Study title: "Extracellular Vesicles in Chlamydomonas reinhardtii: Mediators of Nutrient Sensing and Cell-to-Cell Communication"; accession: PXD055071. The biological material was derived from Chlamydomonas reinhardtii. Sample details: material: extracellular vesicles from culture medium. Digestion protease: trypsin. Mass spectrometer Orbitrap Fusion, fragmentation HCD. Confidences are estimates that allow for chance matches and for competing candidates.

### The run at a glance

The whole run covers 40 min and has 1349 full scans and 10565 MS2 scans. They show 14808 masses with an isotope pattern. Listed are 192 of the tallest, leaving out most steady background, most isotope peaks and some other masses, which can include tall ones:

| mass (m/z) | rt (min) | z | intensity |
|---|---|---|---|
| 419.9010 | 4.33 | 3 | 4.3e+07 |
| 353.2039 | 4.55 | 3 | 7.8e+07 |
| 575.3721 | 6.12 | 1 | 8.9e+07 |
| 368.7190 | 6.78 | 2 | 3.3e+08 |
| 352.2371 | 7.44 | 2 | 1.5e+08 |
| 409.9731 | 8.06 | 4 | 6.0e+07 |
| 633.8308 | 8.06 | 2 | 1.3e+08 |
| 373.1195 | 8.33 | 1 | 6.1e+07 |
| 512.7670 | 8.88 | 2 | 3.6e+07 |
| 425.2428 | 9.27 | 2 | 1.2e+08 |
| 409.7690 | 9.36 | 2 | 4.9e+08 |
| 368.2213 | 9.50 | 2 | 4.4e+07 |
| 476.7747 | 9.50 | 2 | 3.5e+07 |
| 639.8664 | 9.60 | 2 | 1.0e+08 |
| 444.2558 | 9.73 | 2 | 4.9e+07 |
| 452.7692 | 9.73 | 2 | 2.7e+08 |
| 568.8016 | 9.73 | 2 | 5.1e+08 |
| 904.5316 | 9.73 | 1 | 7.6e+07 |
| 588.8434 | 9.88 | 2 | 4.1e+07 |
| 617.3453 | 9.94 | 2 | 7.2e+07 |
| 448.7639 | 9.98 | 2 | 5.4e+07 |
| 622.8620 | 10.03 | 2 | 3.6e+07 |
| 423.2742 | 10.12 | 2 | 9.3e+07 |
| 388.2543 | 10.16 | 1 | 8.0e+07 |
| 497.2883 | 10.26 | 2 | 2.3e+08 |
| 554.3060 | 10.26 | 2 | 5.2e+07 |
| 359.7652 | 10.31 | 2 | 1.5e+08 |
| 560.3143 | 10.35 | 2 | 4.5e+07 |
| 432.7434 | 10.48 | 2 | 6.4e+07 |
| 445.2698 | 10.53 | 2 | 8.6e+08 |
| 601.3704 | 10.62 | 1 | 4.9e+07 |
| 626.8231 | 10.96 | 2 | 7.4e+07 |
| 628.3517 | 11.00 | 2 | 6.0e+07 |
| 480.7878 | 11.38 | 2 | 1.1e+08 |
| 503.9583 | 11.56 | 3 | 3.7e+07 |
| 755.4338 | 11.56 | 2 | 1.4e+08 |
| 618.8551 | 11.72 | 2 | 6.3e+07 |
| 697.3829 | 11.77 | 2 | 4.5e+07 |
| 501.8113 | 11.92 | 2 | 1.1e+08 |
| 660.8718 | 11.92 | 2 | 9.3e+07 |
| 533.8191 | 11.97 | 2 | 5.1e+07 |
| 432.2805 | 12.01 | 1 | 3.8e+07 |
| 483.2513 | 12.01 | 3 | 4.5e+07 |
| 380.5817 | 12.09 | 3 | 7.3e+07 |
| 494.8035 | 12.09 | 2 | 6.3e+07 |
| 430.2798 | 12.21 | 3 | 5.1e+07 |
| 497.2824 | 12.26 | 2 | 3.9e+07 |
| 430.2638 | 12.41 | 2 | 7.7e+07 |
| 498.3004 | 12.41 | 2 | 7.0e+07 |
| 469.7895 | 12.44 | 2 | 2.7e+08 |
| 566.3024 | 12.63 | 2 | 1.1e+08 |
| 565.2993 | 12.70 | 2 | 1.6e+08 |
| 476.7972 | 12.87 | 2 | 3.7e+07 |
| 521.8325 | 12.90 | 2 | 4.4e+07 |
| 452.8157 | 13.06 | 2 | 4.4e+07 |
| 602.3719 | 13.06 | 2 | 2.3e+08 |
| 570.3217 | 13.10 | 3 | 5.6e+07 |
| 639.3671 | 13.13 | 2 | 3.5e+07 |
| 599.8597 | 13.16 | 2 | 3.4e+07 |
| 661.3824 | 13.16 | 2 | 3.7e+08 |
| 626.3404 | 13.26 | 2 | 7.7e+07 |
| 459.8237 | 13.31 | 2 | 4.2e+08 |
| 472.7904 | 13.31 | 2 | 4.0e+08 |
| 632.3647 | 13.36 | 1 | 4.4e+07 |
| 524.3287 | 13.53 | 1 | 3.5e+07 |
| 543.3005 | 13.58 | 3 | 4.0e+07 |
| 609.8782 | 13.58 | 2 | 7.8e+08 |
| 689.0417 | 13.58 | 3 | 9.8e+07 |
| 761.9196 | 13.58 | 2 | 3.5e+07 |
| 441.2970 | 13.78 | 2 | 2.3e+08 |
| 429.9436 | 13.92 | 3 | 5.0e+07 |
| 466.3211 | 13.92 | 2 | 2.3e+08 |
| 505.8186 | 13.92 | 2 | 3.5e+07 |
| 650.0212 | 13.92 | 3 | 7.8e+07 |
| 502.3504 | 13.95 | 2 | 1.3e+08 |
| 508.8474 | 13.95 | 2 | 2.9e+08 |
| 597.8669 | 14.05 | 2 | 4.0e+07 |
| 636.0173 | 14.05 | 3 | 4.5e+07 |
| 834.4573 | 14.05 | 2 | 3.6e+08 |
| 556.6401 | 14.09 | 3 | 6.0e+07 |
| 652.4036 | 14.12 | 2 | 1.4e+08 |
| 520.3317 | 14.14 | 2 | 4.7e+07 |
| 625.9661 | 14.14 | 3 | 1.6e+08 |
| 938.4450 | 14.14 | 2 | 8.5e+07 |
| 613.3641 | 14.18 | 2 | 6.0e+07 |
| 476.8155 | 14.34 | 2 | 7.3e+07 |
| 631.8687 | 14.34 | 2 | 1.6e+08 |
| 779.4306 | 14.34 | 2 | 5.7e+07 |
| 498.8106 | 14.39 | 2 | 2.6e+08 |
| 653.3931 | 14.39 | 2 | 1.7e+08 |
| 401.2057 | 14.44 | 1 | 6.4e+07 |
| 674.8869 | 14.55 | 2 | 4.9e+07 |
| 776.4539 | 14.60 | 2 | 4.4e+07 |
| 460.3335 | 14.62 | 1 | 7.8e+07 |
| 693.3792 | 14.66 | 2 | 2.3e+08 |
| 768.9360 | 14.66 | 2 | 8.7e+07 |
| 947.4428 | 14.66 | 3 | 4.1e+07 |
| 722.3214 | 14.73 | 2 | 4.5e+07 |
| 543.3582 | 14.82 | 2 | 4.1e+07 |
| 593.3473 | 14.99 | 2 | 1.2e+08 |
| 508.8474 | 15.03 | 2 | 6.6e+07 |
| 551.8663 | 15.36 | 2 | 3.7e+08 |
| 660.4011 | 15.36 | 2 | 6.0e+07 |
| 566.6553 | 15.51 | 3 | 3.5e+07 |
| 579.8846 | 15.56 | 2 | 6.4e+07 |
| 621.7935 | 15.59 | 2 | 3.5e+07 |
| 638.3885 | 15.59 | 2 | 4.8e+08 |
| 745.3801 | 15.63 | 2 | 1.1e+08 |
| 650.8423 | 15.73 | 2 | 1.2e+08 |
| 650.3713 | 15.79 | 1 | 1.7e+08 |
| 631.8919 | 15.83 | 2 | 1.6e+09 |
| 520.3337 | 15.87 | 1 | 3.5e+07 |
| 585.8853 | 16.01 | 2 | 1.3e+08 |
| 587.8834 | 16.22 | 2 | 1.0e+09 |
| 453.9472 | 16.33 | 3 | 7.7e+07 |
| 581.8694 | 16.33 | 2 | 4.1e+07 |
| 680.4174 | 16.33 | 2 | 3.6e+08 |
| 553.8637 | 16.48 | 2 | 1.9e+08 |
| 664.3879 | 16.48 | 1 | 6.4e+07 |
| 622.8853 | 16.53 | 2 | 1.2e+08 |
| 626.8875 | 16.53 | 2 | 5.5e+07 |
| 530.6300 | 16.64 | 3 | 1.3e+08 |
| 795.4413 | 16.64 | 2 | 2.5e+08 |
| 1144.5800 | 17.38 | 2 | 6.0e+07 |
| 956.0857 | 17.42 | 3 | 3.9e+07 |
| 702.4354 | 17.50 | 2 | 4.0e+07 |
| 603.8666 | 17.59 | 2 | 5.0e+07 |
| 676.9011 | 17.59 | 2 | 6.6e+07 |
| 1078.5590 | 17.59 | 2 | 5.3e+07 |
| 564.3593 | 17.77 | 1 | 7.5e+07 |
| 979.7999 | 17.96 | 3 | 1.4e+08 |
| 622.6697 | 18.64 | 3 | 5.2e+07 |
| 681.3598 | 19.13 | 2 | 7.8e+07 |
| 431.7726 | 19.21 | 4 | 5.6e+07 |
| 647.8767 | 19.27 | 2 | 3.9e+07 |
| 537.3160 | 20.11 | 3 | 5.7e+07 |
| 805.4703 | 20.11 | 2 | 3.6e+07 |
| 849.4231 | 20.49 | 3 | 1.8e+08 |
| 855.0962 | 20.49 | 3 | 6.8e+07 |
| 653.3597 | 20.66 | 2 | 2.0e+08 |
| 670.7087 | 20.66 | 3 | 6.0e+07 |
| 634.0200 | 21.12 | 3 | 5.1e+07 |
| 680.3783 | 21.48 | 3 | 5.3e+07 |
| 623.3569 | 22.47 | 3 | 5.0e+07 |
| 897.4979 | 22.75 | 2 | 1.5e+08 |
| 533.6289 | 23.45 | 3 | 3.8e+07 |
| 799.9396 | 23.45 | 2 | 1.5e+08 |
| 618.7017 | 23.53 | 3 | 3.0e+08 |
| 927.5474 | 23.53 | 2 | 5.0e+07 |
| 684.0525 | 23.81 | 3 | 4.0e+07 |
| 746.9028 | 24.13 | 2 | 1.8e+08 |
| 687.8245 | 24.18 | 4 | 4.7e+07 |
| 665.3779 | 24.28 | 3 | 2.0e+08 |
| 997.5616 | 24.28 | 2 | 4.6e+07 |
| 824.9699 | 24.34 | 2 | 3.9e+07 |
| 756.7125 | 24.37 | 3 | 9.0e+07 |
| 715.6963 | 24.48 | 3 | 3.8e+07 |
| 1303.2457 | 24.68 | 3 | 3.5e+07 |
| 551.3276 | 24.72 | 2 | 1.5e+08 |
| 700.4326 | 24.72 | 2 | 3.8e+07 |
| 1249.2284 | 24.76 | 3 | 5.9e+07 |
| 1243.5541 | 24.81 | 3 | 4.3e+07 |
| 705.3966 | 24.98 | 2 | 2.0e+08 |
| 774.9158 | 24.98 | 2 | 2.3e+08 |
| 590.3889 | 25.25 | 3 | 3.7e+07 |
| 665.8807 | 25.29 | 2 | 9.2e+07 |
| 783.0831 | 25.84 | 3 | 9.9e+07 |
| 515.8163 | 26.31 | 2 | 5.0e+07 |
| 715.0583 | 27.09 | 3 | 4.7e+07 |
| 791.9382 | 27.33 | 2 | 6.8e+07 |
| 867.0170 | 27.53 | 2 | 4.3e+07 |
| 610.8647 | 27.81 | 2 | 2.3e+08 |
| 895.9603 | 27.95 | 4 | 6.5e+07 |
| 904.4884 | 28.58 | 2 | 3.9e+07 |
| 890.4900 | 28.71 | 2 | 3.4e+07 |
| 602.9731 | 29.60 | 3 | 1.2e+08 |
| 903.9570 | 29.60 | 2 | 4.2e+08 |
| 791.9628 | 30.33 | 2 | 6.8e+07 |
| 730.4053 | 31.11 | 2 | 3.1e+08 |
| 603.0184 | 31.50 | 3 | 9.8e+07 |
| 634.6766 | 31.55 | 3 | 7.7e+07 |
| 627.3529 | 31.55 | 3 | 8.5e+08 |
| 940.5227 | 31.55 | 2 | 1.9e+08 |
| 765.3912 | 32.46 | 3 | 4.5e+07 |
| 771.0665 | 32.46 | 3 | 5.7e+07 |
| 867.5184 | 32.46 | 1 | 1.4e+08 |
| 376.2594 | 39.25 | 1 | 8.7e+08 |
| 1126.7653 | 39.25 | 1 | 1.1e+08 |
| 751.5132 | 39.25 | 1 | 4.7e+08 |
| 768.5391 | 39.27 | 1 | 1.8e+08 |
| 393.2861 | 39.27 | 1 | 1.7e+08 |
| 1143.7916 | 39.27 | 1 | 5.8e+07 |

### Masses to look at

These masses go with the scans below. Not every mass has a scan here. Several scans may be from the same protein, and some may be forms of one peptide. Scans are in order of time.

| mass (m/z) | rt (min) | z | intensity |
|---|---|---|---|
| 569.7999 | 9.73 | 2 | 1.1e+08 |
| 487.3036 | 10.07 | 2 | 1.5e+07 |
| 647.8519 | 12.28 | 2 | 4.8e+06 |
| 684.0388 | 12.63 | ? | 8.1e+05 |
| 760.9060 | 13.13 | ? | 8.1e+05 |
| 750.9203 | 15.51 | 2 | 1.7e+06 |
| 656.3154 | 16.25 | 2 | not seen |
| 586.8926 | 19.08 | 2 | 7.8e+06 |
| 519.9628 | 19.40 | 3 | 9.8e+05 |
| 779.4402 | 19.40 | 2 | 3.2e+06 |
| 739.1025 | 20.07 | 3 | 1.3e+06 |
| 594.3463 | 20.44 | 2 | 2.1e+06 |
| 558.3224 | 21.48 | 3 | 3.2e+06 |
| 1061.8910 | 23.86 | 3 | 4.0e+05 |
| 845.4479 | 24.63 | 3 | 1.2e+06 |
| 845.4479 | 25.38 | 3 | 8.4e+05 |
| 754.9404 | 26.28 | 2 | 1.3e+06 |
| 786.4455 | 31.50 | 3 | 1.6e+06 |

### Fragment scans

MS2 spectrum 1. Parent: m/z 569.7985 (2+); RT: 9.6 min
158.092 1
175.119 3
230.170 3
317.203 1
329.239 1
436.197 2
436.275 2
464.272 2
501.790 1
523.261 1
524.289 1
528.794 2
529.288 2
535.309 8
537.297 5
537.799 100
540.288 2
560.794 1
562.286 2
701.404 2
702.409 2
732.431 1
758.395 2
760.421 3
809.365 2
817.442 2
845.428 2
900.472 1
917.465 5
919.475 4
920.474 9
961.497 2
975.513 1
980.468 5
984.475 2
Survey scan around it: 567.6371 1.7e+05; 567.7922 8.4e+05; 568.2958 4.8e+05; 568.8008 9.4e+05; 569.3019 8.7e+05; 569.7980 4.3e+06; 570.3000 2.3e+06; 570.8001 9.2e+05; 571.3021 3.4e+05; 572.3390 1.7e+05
Assignment: [TMT6plex]-SFAPQGM[Oxidation]R (0.90)
Protein: ABC transporter domain-containing protein (CHLRE_07g313250v5, A0A2K3DIH7)
Marked peaks:
ion	m/z
y1	175.119
b1	317.203
b2	464.272
b3	535.309
b5	760.421
b6	817.442
y1-NH3	158.092
y5-CH4SO	540.288
y7-CH4SO	758.395
a2	436.275
parent-CH4SO++	537.799
parent-H2O++	560.794
tag ion	230.170

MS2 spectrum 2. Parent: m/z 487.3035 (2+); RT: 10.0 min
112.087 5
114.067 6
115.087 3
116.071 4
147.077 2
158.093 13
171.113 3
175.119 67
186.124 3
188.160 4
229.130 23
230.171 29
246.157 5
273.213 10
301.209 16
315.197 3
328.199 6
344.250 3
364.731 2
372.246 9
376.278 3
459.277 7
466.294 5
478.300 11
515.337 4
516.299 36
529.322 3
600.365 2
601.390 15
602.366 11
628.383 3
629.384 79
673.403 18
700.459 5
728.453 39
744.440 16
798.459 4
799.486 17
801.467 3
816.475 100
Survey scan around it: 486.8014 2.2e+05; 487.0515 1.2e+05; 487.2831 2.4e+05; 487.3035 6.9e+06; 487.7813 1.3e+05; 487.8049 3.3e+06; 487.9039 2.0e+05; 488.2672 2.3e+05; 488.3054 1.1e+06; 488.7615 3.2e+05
Assignment: [TMT6plex]-AASGLVAR (0.99)
Protein: Small ribosomal subunit protein uS2c (rps2, A0A218N8X3)
Marked peaks:
ion	m/z
y1	175.119
y2	246.157
y5	515.337
y6	602.366
y7	673.403
b1	301.209
b2	372.246
b3	459.277
b4	516.299
b5	629.384
b6	728.453
b7	799.486
y1-NH3	158.093
y2-NH3	229.130
y3-NH3	328.199
a1	273.213
a2	344.250
a5	601.390
a6	700.459
parent-H2O++	478.300
internal GL	171.113
immonium R-NH3	112.087
tag ion	230.171

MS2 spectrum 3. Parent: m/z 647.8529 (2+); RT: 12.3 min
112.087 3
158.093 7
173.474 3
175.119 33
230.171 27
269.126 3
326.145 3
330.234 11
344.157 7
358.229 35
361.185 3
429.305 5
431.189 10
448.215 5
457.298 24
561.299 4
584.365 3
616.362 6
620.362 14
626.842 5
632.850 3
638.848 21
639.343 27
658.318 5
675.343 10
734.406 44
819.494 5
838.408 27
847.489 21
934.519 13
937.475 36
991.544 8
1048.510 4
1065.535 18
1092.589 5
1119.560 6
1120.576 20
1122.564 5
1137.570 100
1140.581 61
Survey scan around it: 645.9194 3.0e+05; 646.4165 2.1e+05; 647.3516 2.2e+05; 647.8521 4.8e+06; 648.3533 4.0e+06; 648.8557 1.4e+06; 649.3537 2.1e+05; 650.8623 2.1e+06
Assignment: [TMT6plex]-QVYNISGER (0.99)
Protein: 38 kDa ribosome-associated protein (Rap38, Q6Y682)
Marked peaks:
ion	m/z
y1	175.119
y3	361.185
y4	448.215
y5	561.299
y6	675.343
y7	838.408
y8	937.475
b1	358.229
b2	457.298
b3	620.362
b4	734.406
b5	847.489
b6	934.519
b7	991.544
b8	1120.576
y1-NH3	158.093
y3-NH3	344.157
y4-NH3	431.189
y6-NH3	658.318
a1	330.234
a2	429.305
a5	819.494
a8	1092.589
parent-H2O++	638.848
parent-NH3++	639.343
immonium R-NH3	112.087
tag ion	230.171

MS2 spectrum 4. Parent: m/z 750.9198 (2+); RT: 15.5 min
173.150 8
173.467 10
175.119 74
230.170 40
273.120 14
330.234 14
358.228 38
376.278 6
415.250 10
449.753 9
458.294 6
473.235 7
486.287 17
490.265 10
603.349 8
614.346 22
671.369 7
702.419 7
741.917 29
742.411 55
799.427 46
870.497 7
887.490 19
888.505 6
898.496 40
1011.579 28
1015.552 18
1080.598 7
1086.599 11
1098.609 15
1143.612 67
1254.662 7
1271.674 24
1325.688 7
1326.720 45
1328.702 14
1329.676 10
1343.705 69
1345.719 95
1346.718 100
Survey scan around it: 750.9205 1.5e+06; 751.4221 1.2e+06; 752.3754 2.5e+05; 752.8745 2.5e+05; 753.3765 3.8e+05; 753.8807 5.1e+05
Assignment: [TMT6plex]-QGAQGQVLSLDR (0.99)
Protein: Uncharacterized protein (CHLRE_09g396438v5, A0A2K3DEL6)
Marked peaks:
ion	m/z
y1	175.119
y4	490.265
y5	603.349
y6	702.419
y8	887.490
y9	1015.552
y10	1086.599
y11	1143.612
b1	358.228
b2	415.250
b3	486.287
b4	614.346
b5	671.369
b6	799.427
b7	898.496
b8	1011.579
b9	1098.609
b11	1326.720
y2-NH3	273.120
y4-NH3	473.235
b9-H2O	1080.598
a1	330.234
a3	458.294
a7	870.497
parent-H2O++	741.917
parent-NH3++	742.411
tag ion	230.170

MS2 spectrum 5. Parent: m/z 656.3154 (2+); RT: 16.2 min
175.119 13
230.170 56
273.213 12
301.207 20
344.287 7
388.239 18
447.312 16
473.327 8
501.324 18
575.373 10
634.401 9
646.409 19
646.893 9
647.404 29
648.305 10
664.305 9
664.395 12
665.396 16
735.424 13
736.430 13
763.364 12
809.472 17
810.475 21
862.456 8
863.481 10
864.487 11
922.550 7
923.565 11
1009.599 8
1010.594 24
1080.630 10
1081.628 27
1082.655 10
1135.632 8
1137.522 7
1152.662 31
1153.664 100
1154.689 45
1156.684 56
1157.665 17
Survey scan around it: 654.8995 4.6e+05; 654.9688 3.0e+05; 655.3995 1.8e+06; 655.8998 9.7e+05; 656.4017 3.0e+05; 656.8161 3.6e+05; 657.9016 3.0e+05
Assignment: [TMT6plex]-GFDDVVC[Carbamidomethyl]DR (0.40)
Protein: Fibrocystin-L (CHLRE_10g436800v5, A0A2K3DA82), if the peptide is right
Marked peaks:
ion	m/z
y1	175.119
y5	648.305
b4	664.305
b6	862.456
b8	1137.522
tag ion	230.170

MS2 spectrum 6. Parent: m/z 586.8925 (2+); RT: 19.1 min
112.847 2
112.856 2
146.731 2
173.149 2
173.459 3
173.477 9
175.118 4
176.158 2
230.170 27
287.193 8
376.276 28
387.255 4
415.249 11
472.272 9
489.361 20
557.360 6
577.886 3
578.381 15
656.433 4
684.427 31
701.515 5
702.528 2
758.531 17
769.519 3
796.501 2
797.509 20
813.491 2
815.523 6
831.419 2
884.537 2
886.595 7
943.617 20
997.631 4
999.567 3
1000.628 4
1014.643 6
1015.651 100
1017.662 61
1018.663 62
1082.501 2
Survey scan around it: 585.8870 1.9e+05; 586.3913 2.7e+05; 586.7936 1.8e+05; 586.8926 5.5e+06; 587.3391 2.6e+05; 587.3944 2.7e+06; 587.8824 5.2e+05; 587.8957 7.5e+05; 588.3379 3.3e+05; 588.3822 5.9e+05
Assignment: [TMT6plex]-GQGLVIK[TMT6plex] (0.65)
Protein: Small ribosomal subunit protein uS2c (rps2, A0A218N8X3), if the peptide is right
Marked peaks:
ion	m/z
y1	376.276
y2	489.361
y4	701.515
y5	758.531
y6	886.595
b1	287.193
b2	415.249
b3	472.272
b5	684.427
b6	797.509
a2	387.255
a5	656.433
a6	769.519
parent-H2O++	577.886
parent-NH3++	578.381
tag ion	230.170

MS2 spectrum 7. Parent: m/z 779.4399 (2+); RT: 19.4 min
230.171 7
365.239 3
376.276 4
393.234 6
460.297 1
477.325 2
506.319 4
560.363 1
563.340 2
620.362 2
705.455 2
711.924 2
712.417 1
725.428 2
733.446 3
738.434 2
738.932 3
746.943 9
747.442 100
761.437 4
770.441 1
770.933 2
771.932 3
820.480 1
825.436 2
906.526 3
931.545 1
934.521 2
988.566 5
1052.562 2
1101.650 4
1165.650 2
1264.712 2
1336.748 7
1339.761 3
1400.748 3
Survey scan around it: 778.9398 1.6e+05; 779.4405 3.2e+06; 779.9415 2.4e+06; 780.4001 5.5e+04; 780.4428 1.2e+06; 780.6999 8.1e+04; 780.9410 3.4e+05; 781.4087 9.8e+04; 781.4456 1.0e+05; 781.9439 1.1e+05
Assignment: [TMT6plex]-YLGGISNM[Oxidation]TK[TMT6plex] (0.99)
Protein: Small ribosomal subunit protein uS2c (rps2, A0A218N8X3)
Marked peaks:
ion	m/z
y1	376.276
y2	477.325
y5	825.436
y8	1052.562
y9	1165.650
b1	393.234
b2	506.319
b3	563.340
b4	620.362
b5	733.446
b6	820.480
b7	934.521
y2-NH3	460.297
y3-CH4SO	560.363
y5-CH4SO	761.437
y7-CH4SO	931.545
y8-CH4SO	988.566
y9-CH4SO	1101.650
a1	365.239
a5	705.455
a7	906.526
parent-CH4SO++	747.442
parent-H2O++	770.441
parent-NH3++	770.933
tag ion	230.171

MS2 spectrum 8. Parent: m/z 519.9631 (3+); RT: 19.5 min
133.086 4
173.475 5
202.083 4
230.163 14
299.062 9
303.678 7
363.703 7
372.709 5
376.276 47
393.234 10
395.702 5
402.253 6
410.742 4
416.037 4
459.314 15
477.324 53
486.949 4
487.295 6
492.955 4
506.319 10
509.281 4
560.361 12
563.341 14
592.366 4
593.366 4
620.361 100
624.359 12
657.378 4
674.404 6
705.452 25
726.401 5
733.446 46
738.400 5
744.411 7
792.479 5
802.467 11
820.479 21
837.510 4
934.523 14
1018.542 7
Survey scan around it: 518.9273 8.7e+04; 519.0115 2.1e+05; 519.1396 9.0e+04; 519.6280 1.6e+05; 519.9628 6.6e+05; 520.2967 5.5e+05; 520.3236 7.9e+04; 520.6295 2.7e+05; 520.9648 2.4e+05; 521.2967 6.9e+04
The same neutral mass as scan 7, in a different charge state and at about the same time. Shared peaks include that scan's b2, b3, b4, b5, b6, b7, y1 and y2.
Assignment: [TMT6plex]-YLGGISNM[Oxidation]TK[TMT6plex] (0.99)
Protein: Small ribosomal subunit protein uS2c (rps2, A0A218N8X3)
Marked peaks:
ion	m/z
y1	376.276
y2	477.324
y3	624.359
y4	738.400
b1	393.234
b2	506.319
b3	563.341
b4	620.361
b5	733.446
b6	820.479
b7	934.523
y2-H2O	459.314
y2-H2O++	230.163
y3-CH4SO	560.361
y3-H2O++	303.678
y4-CH4SO	674.404
b6-H2O	802.467
a4	592.366
a5	705.452
a6	792.479
internal SN	202.083

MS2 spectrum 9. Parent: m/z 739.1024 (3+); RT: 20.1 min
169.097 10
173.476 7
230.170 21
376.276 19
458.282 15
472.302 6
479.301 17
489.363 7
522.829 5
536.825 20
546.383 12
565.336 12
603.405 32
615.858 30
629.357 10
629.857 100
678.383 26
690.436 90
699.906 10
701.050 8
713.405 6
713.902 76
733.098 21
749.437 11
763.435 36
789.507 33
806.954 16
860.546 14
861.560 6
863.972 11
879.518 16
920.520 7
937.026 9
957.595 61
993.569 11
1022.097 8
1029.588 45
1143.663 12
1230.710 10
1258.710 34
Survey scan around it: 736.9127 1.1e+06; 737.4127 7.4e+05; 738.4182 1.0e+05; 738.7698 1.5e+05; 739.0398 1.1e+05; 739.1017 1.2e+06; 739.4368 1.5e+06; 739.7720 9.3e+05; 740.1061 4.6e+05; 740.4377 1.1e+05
Assignment: [TMT6plex]-LDK[TMT6plex]GAEGEPAVSGGLK[TMT6plex] (0.99)
Protein: Uncharacterized protein (CHLRE_09g396438v5, A0A2K3DEL6)
Marked peaks:
ion	m/z
y1	376.276
y2	489.363
y3	546.383
y4	603.405
y5	690.436
y6	789.507
y7	860.546
y8	957.595
y8++	479.301
y10	1143.663
y14++	879.518
y15++	937.026
b2	458.282
b5++	472.302
b6++	536.825
b7++	565.336
b8	1258.710
b8++	629.857
b9++	678.383
b10++	713.902
b11++	763.435
b12++	806.954
b14++	863.972
b15++	920.520
a8	1230.710
parent-H2O+++	733.098
internal PA	169.097
tag ion	230.170

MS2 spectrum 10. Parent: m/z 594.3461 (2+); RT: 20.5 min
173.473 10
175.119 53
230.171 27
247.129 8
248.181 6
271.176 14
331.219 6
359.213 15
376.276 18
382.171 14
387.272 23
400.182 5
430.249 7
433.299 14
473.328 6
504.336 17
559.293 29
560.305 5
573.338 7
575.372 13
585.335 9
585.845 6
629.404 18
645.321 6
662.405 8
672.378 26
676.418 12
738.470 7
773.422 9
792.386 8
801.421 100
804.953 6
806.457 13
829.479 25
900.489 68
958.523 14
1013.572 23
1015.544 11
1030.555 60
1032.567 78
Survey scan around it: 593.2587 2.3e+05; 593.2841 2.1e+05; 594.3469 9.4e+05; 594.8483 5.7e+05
Assignment: [TMT6plex]-EAELEVLR (0.90)
Protein: Uncharacterized protein (CHLRE_09g396438v5, A0A2K3DEL6)
Marked peaks:
ion	m/z
y1	175.119
y3	387.272
y5	629.404
y7	829.479
b1	359.213
b2	430.249
b3	559.293
b4	672.378
b5	801.421
b6	900.489
b7	1013.572
y2-NH3	271.176
a1	331.219
a5	773.422
parent-H2O++	585.335
tag ion	230.171

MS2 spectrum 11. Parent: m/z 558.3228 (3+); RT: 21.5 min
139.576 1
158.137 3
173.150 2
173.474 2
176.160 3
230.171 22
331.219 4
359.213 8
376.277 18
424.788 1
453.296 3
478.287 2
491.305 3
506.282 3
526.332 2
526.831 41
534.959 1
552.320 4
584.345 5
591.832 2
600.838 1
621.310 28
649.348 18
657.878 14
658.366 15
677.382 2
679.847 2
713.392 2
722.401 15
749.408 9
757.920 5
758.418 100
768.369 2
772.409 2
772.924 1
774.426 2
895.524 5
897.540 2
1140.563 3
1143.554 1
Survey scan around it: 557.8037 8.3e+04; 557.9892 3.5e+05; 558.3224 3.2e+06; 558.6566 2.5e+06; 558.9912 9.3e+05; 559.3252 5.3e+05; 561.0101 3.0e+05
Assignment: [TMT6plex]-EFDFGK[TMT6plex]DK[TMT6plex] (0.99)
Protein: 38 kDa ribosome-associated protein (Rap38, Q6Y682)
Marked peaks:
ion	m/z
y1	376.277
y2	491.305
y3++	424.788
y4++	453.296
y5++	526.831
y6++	584.345
y7++	657.878
b1	359.213
b2	506.282
b3	621.310
b6++	591.832
b7++	649.348
a1	331.219
a2	478.287
parent-H2O+++	552.320
internal DFGK[TMT6plex]	677.382
tag ion	230.171

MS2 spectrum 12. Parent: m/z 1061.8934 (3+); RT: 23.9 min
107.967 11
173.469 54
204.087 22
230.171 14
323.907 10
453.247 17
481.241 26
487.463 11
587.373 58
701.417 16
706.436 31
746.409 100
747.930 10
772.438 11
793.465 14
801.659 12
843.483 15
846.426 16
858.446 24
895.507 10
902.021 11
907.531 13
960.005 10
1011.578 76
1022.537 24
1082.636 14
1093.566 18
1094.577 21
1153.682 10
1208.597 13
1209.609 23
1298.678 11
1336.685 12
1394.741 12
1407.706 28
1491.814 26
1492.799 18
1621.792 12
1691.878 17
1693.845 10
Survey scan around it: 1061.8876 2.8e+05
Assignment: [TMT6plex]-LSYISNDAN[Deamidated]GAAVNAPPGSAAPAAANPGGK[TMT6plex] with an M+1 precursor (0.90)
Protein: PPM-type phosphatase domain-containing protein (CHLRE_01g030200v5, A8HQG8)
Marked peaks:
ion	m/z
y4	587.373
y5	701.417
y6	772.438
y7	843.483
y9	1011.578
y10	1082.636
y14	1394.741
y15	1491.814
y15++	746.409
b4	706.436
b5	793.465
b7	1022.537
b8	1093.566
b9	1208.597
b12	1407.706
internal PPGSAA	481.241
tag ion	230.171
b8 isotope	1094.577
b9 isotope	1209.609

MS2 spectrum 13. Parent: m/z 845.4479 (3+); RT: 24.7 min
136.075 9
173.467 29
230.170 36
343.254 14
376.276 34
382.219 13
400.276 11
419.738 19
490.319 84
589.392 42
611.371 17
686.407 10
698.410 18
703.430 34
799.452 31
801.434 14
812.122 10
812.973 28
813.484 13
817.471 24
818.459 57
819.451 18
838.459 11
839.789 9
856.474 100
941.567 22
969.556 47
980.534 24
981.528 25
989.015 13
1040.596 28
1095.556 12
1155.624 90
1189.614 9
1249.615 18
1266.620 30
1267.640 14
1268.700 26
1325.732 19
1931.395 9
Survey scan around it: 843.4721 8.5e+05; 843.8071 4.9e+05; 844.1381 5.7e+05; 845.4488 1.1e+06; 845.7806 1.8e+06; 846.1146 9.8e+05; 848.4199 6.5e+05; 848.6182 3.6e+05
Assignment: [TMT6plex]-LGPNSTGIADLGNNYN[Deamidated]NVNK[TMT6plex] (0.70) or [TMT6plex]-LGPNSTGIADLGNN[Deamidated]YNNVNK[TMT6plex] (0.25)
Positional isomers that this scan does not fully resolve.
Protein: Small ribosomal subunit protein uS2c (rps2, A0A218N8X3)
Marked peaks, assuming the first:
ion	m/z
y1	376.276
y2	490.319
y3	589.392
y4	703.430
y5	818.459
y6	981.528
y7	1095.556
y9	1266.620
b1	343.254
b2	400.276
b4	611.371
b5	698.410
b6	799.452
b7	856.474
b8	969.556
b9	1040.596
b10	1155.624
b11	1268.700
b12	1325.732
y4-NH3	686.407
y5-NH3	801.434
y9-NH3	1249.615
b7-H2O	838.459
a8	941.567
immonium Y	136.075
tag ion	230.170

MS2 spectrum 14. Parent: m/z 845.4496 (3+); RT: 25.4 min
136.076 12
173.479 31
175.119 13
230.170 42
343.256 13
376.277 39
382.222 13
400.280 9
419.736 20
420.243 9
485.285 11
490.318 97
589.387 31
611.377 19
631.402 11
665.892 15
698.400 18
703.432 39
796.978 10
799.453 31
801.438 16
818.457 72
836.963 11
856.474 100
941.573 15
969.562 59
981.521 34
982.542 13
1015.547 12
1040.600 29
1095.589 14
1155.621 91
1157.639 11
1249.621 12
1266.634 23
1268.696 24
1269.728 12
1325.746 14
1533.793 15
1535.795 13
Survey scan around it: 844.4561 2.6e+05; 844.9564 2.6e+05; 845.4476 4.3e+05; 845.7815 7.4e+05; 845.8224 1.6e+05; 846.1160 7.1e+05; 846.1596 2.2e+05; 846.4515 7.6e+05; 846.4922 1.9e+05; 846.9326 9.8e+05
Assignment: [TMT6plex]-LGPNSTGIADLGNNYN[Deamidated]NVNK[TMT6plex] (0.95)
Protein: Small ribosomal subunit protein uS2c (rps2, A0A218N8X3)
Marked peaks:
ion	m/z
y1	376.277
y2	490.318
y3	589.387
y4	703.432
y5	818.457
y6	981.521
y9	1266.634
b1	343.256
b2	400.280
b4	611.377
b5	698.400
b6	799.453
b7	856.474
b8	969.562
b9	1040.600
b10	1155.621
b11	1268.696
b12	1325.746
y5-NH3	801.438
y9-NH3	1249.621
b14-H2O	1535.795
immonium Y	136.076
tag ion	230.170

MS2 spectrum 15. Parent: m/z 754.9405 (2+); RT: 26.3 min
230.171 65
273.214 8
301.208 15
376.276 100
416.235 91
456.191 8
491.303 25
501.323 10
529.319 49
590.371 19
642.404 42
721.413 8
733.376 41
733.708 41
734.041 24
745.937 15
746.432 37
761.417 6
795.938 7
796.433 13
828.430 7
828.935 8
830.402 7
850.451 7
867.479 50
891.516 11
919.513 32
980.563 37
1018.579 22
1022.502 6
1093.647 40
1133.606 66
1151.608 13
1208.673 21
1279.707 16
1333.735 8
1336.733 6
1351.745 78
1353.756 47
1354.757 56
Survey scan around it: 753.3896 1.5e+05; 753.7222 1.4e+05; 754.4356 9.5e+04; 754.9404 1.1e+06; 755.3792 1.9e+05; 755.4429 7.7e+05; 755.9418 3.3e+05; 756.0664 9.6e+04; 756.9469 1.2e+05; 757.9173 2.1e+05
Assignment: [TMT6plex]-ADILEFTNK[TMT6plex] (0.95)
Protein: Uncharacterized protein (CHLRE_09g396438v5, A0A2K3DEL6)
Marked peaks:
ion	m/z
y1	376.276
y5	867.479
y6	980.563
y7	1093.647
y8	1208.673
b1	301.208
b2	416.235
b3	529.319
b4	642.404
b8	1133.606
y4-NH3	721.413
y5-NH3	850.451
a1	273.214
a3	501.323
parent-H2O++	745.937
parent-NH3++	746.432
tag ion	230.171

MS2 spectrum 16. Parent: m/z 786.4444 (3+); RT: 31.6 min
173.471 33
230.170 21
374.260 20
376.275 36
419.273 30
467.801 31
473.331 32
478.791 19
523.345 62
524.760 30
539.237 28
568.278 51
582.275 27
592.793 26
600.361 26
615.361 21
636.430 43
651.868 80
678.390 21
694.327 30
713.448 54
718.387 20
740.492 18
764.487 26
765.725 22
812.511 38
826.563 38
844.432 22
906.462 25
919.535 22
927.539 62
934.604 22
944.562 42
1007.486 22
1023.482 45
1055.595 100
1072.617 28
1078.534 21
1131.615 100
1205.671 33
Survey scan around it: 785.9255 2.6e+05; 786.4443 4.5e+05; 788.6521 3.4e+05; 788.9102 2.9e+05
Assignment: [TMT6plex]-LQELVDQPPESQQLFK[TMT6plex] (0.99)
Protein: Ubiquitin-like domain-containing protein (CHLRE_12g554750v5, A0A2K3D5V9)
Marked peaks:
ion	m/z
y1	376.275
y2	523.345
y3	636.430
y4	764.487
y8	1205.671
y9++	651.868
b3	600.361
b4	713.448
b5	812.511
b6	927.539
b7	1055.595
tag ion	230.170

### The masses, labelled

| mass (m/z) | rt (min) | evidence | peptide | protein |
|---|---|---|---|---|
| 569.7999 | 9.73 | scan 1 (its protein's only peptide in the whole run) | [TMT6plex]-SFAPQGM[Oxidation]R | ABC transporter domain-containing protein (A0A2K3DIH7) (rests on one peptide) |
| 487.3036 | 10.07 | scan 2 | [TMT6plex]-AASGLVAR | rps2 |
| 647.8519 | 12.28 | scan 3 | [TMT6plex]-QVYNISGER | Rap38 |
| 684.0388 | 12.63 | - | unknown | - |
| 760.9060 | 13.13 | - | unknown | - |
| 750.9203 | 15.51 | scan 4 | [TMT6plex]-QGAQGQVLSLDR | Uncharacterized protein (A0A2K3DEL6) |
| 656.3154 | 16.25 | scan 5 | [TMT6plex]-GFDDVVC[Carbamidomethyl]DR (only a guess) | Fibrocystin-L (A0A2K3DA82), if the peptide is right |
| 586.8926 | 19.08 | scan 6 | [TMT6plex]-GQGLVIK[TMT6plex] (uncertain) | rps2, if the peptide is right |
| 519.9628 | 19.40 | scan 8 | [TMT6plex]-YLGGISNM[Oxidation]TK[TMT6plex] | rps2 |
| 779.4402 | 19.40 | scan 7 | [TMT6plex]-YLGGISNM[Oxidation]TK[TMT6plex] | rps2 |
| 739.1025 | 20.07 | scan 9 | [TMT6plex]-LDK[TMT6plex]GAEGEPAVSGGLK[TMT6plex] | Uncharacterized protein (A0A2K3DEL6) |
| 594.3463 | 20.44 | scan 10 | [TMT6plex]-EAELEVLR | Uncharacterized protein (A0A2K3DEL6) |
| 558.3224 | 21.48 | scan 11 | [TMT6plex]-EFDFGK[TMT6plex]DK[TMT6plex] | Rap38 |
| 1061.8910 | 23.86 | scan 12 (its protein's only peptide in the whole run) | [TMT6plex]-LSYISNDAN[Deamidated]GAAVNAPPGSAAPAAANPGGK[TMT6plex] with an M+1 precursor | PPM-type phosphatase domain-containing protein (A8HQG8) (rests on one peptide) |
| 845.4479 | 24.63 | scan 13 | [TMT6plex]-LGPNSTGIADLGNNYN[Deamidated]NVNK[TMT6plex] (site uncertain) | rps2 |
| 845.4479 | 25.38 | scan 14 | [TMT6plex]-LGPNSTGIADLGNNYN[Deamidated]NVNK[TMT6plex] | rps2 |
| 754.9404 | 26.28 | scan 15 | [TMT6plex]-ADILEFTNK[TMT6plex] | Uncharacterized protein (A0A2K3DEL6) |
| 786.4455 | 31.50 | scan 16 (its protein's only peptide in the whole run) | [TMT6plex]-LQELVDQPPESQQLFK[TMT6plex] | Ubiquitin-like domain-containing protein (A0A2K3D5V9) (rests on one peptide) |

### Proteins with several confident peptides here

- Scans 2, 7, 8, 13 and 14: 3 peptides of Small ribosomal subunit protein uS2c (rps2, A0A218N8X3). These scans cover residues 118-137, 398-405 and 813-822 of its 910 residues. Scan 6 may belong here too.
- Scans 3 and 11: 2 peptides of 38 kDa ribosome-associated protein (Rap38, Q6Y682). These scans cover residues 275-283 and 312-319 of its 401 residues.
- Scans 4, 9, 10 and 15: 4 peptides of Uncharacterized protein (CHLRE_09g396438v5, A0A2K3DEL6). These scans cover residues 107-122, 496-503, 1068-1076 and 1919-1930 of its 1939 residues.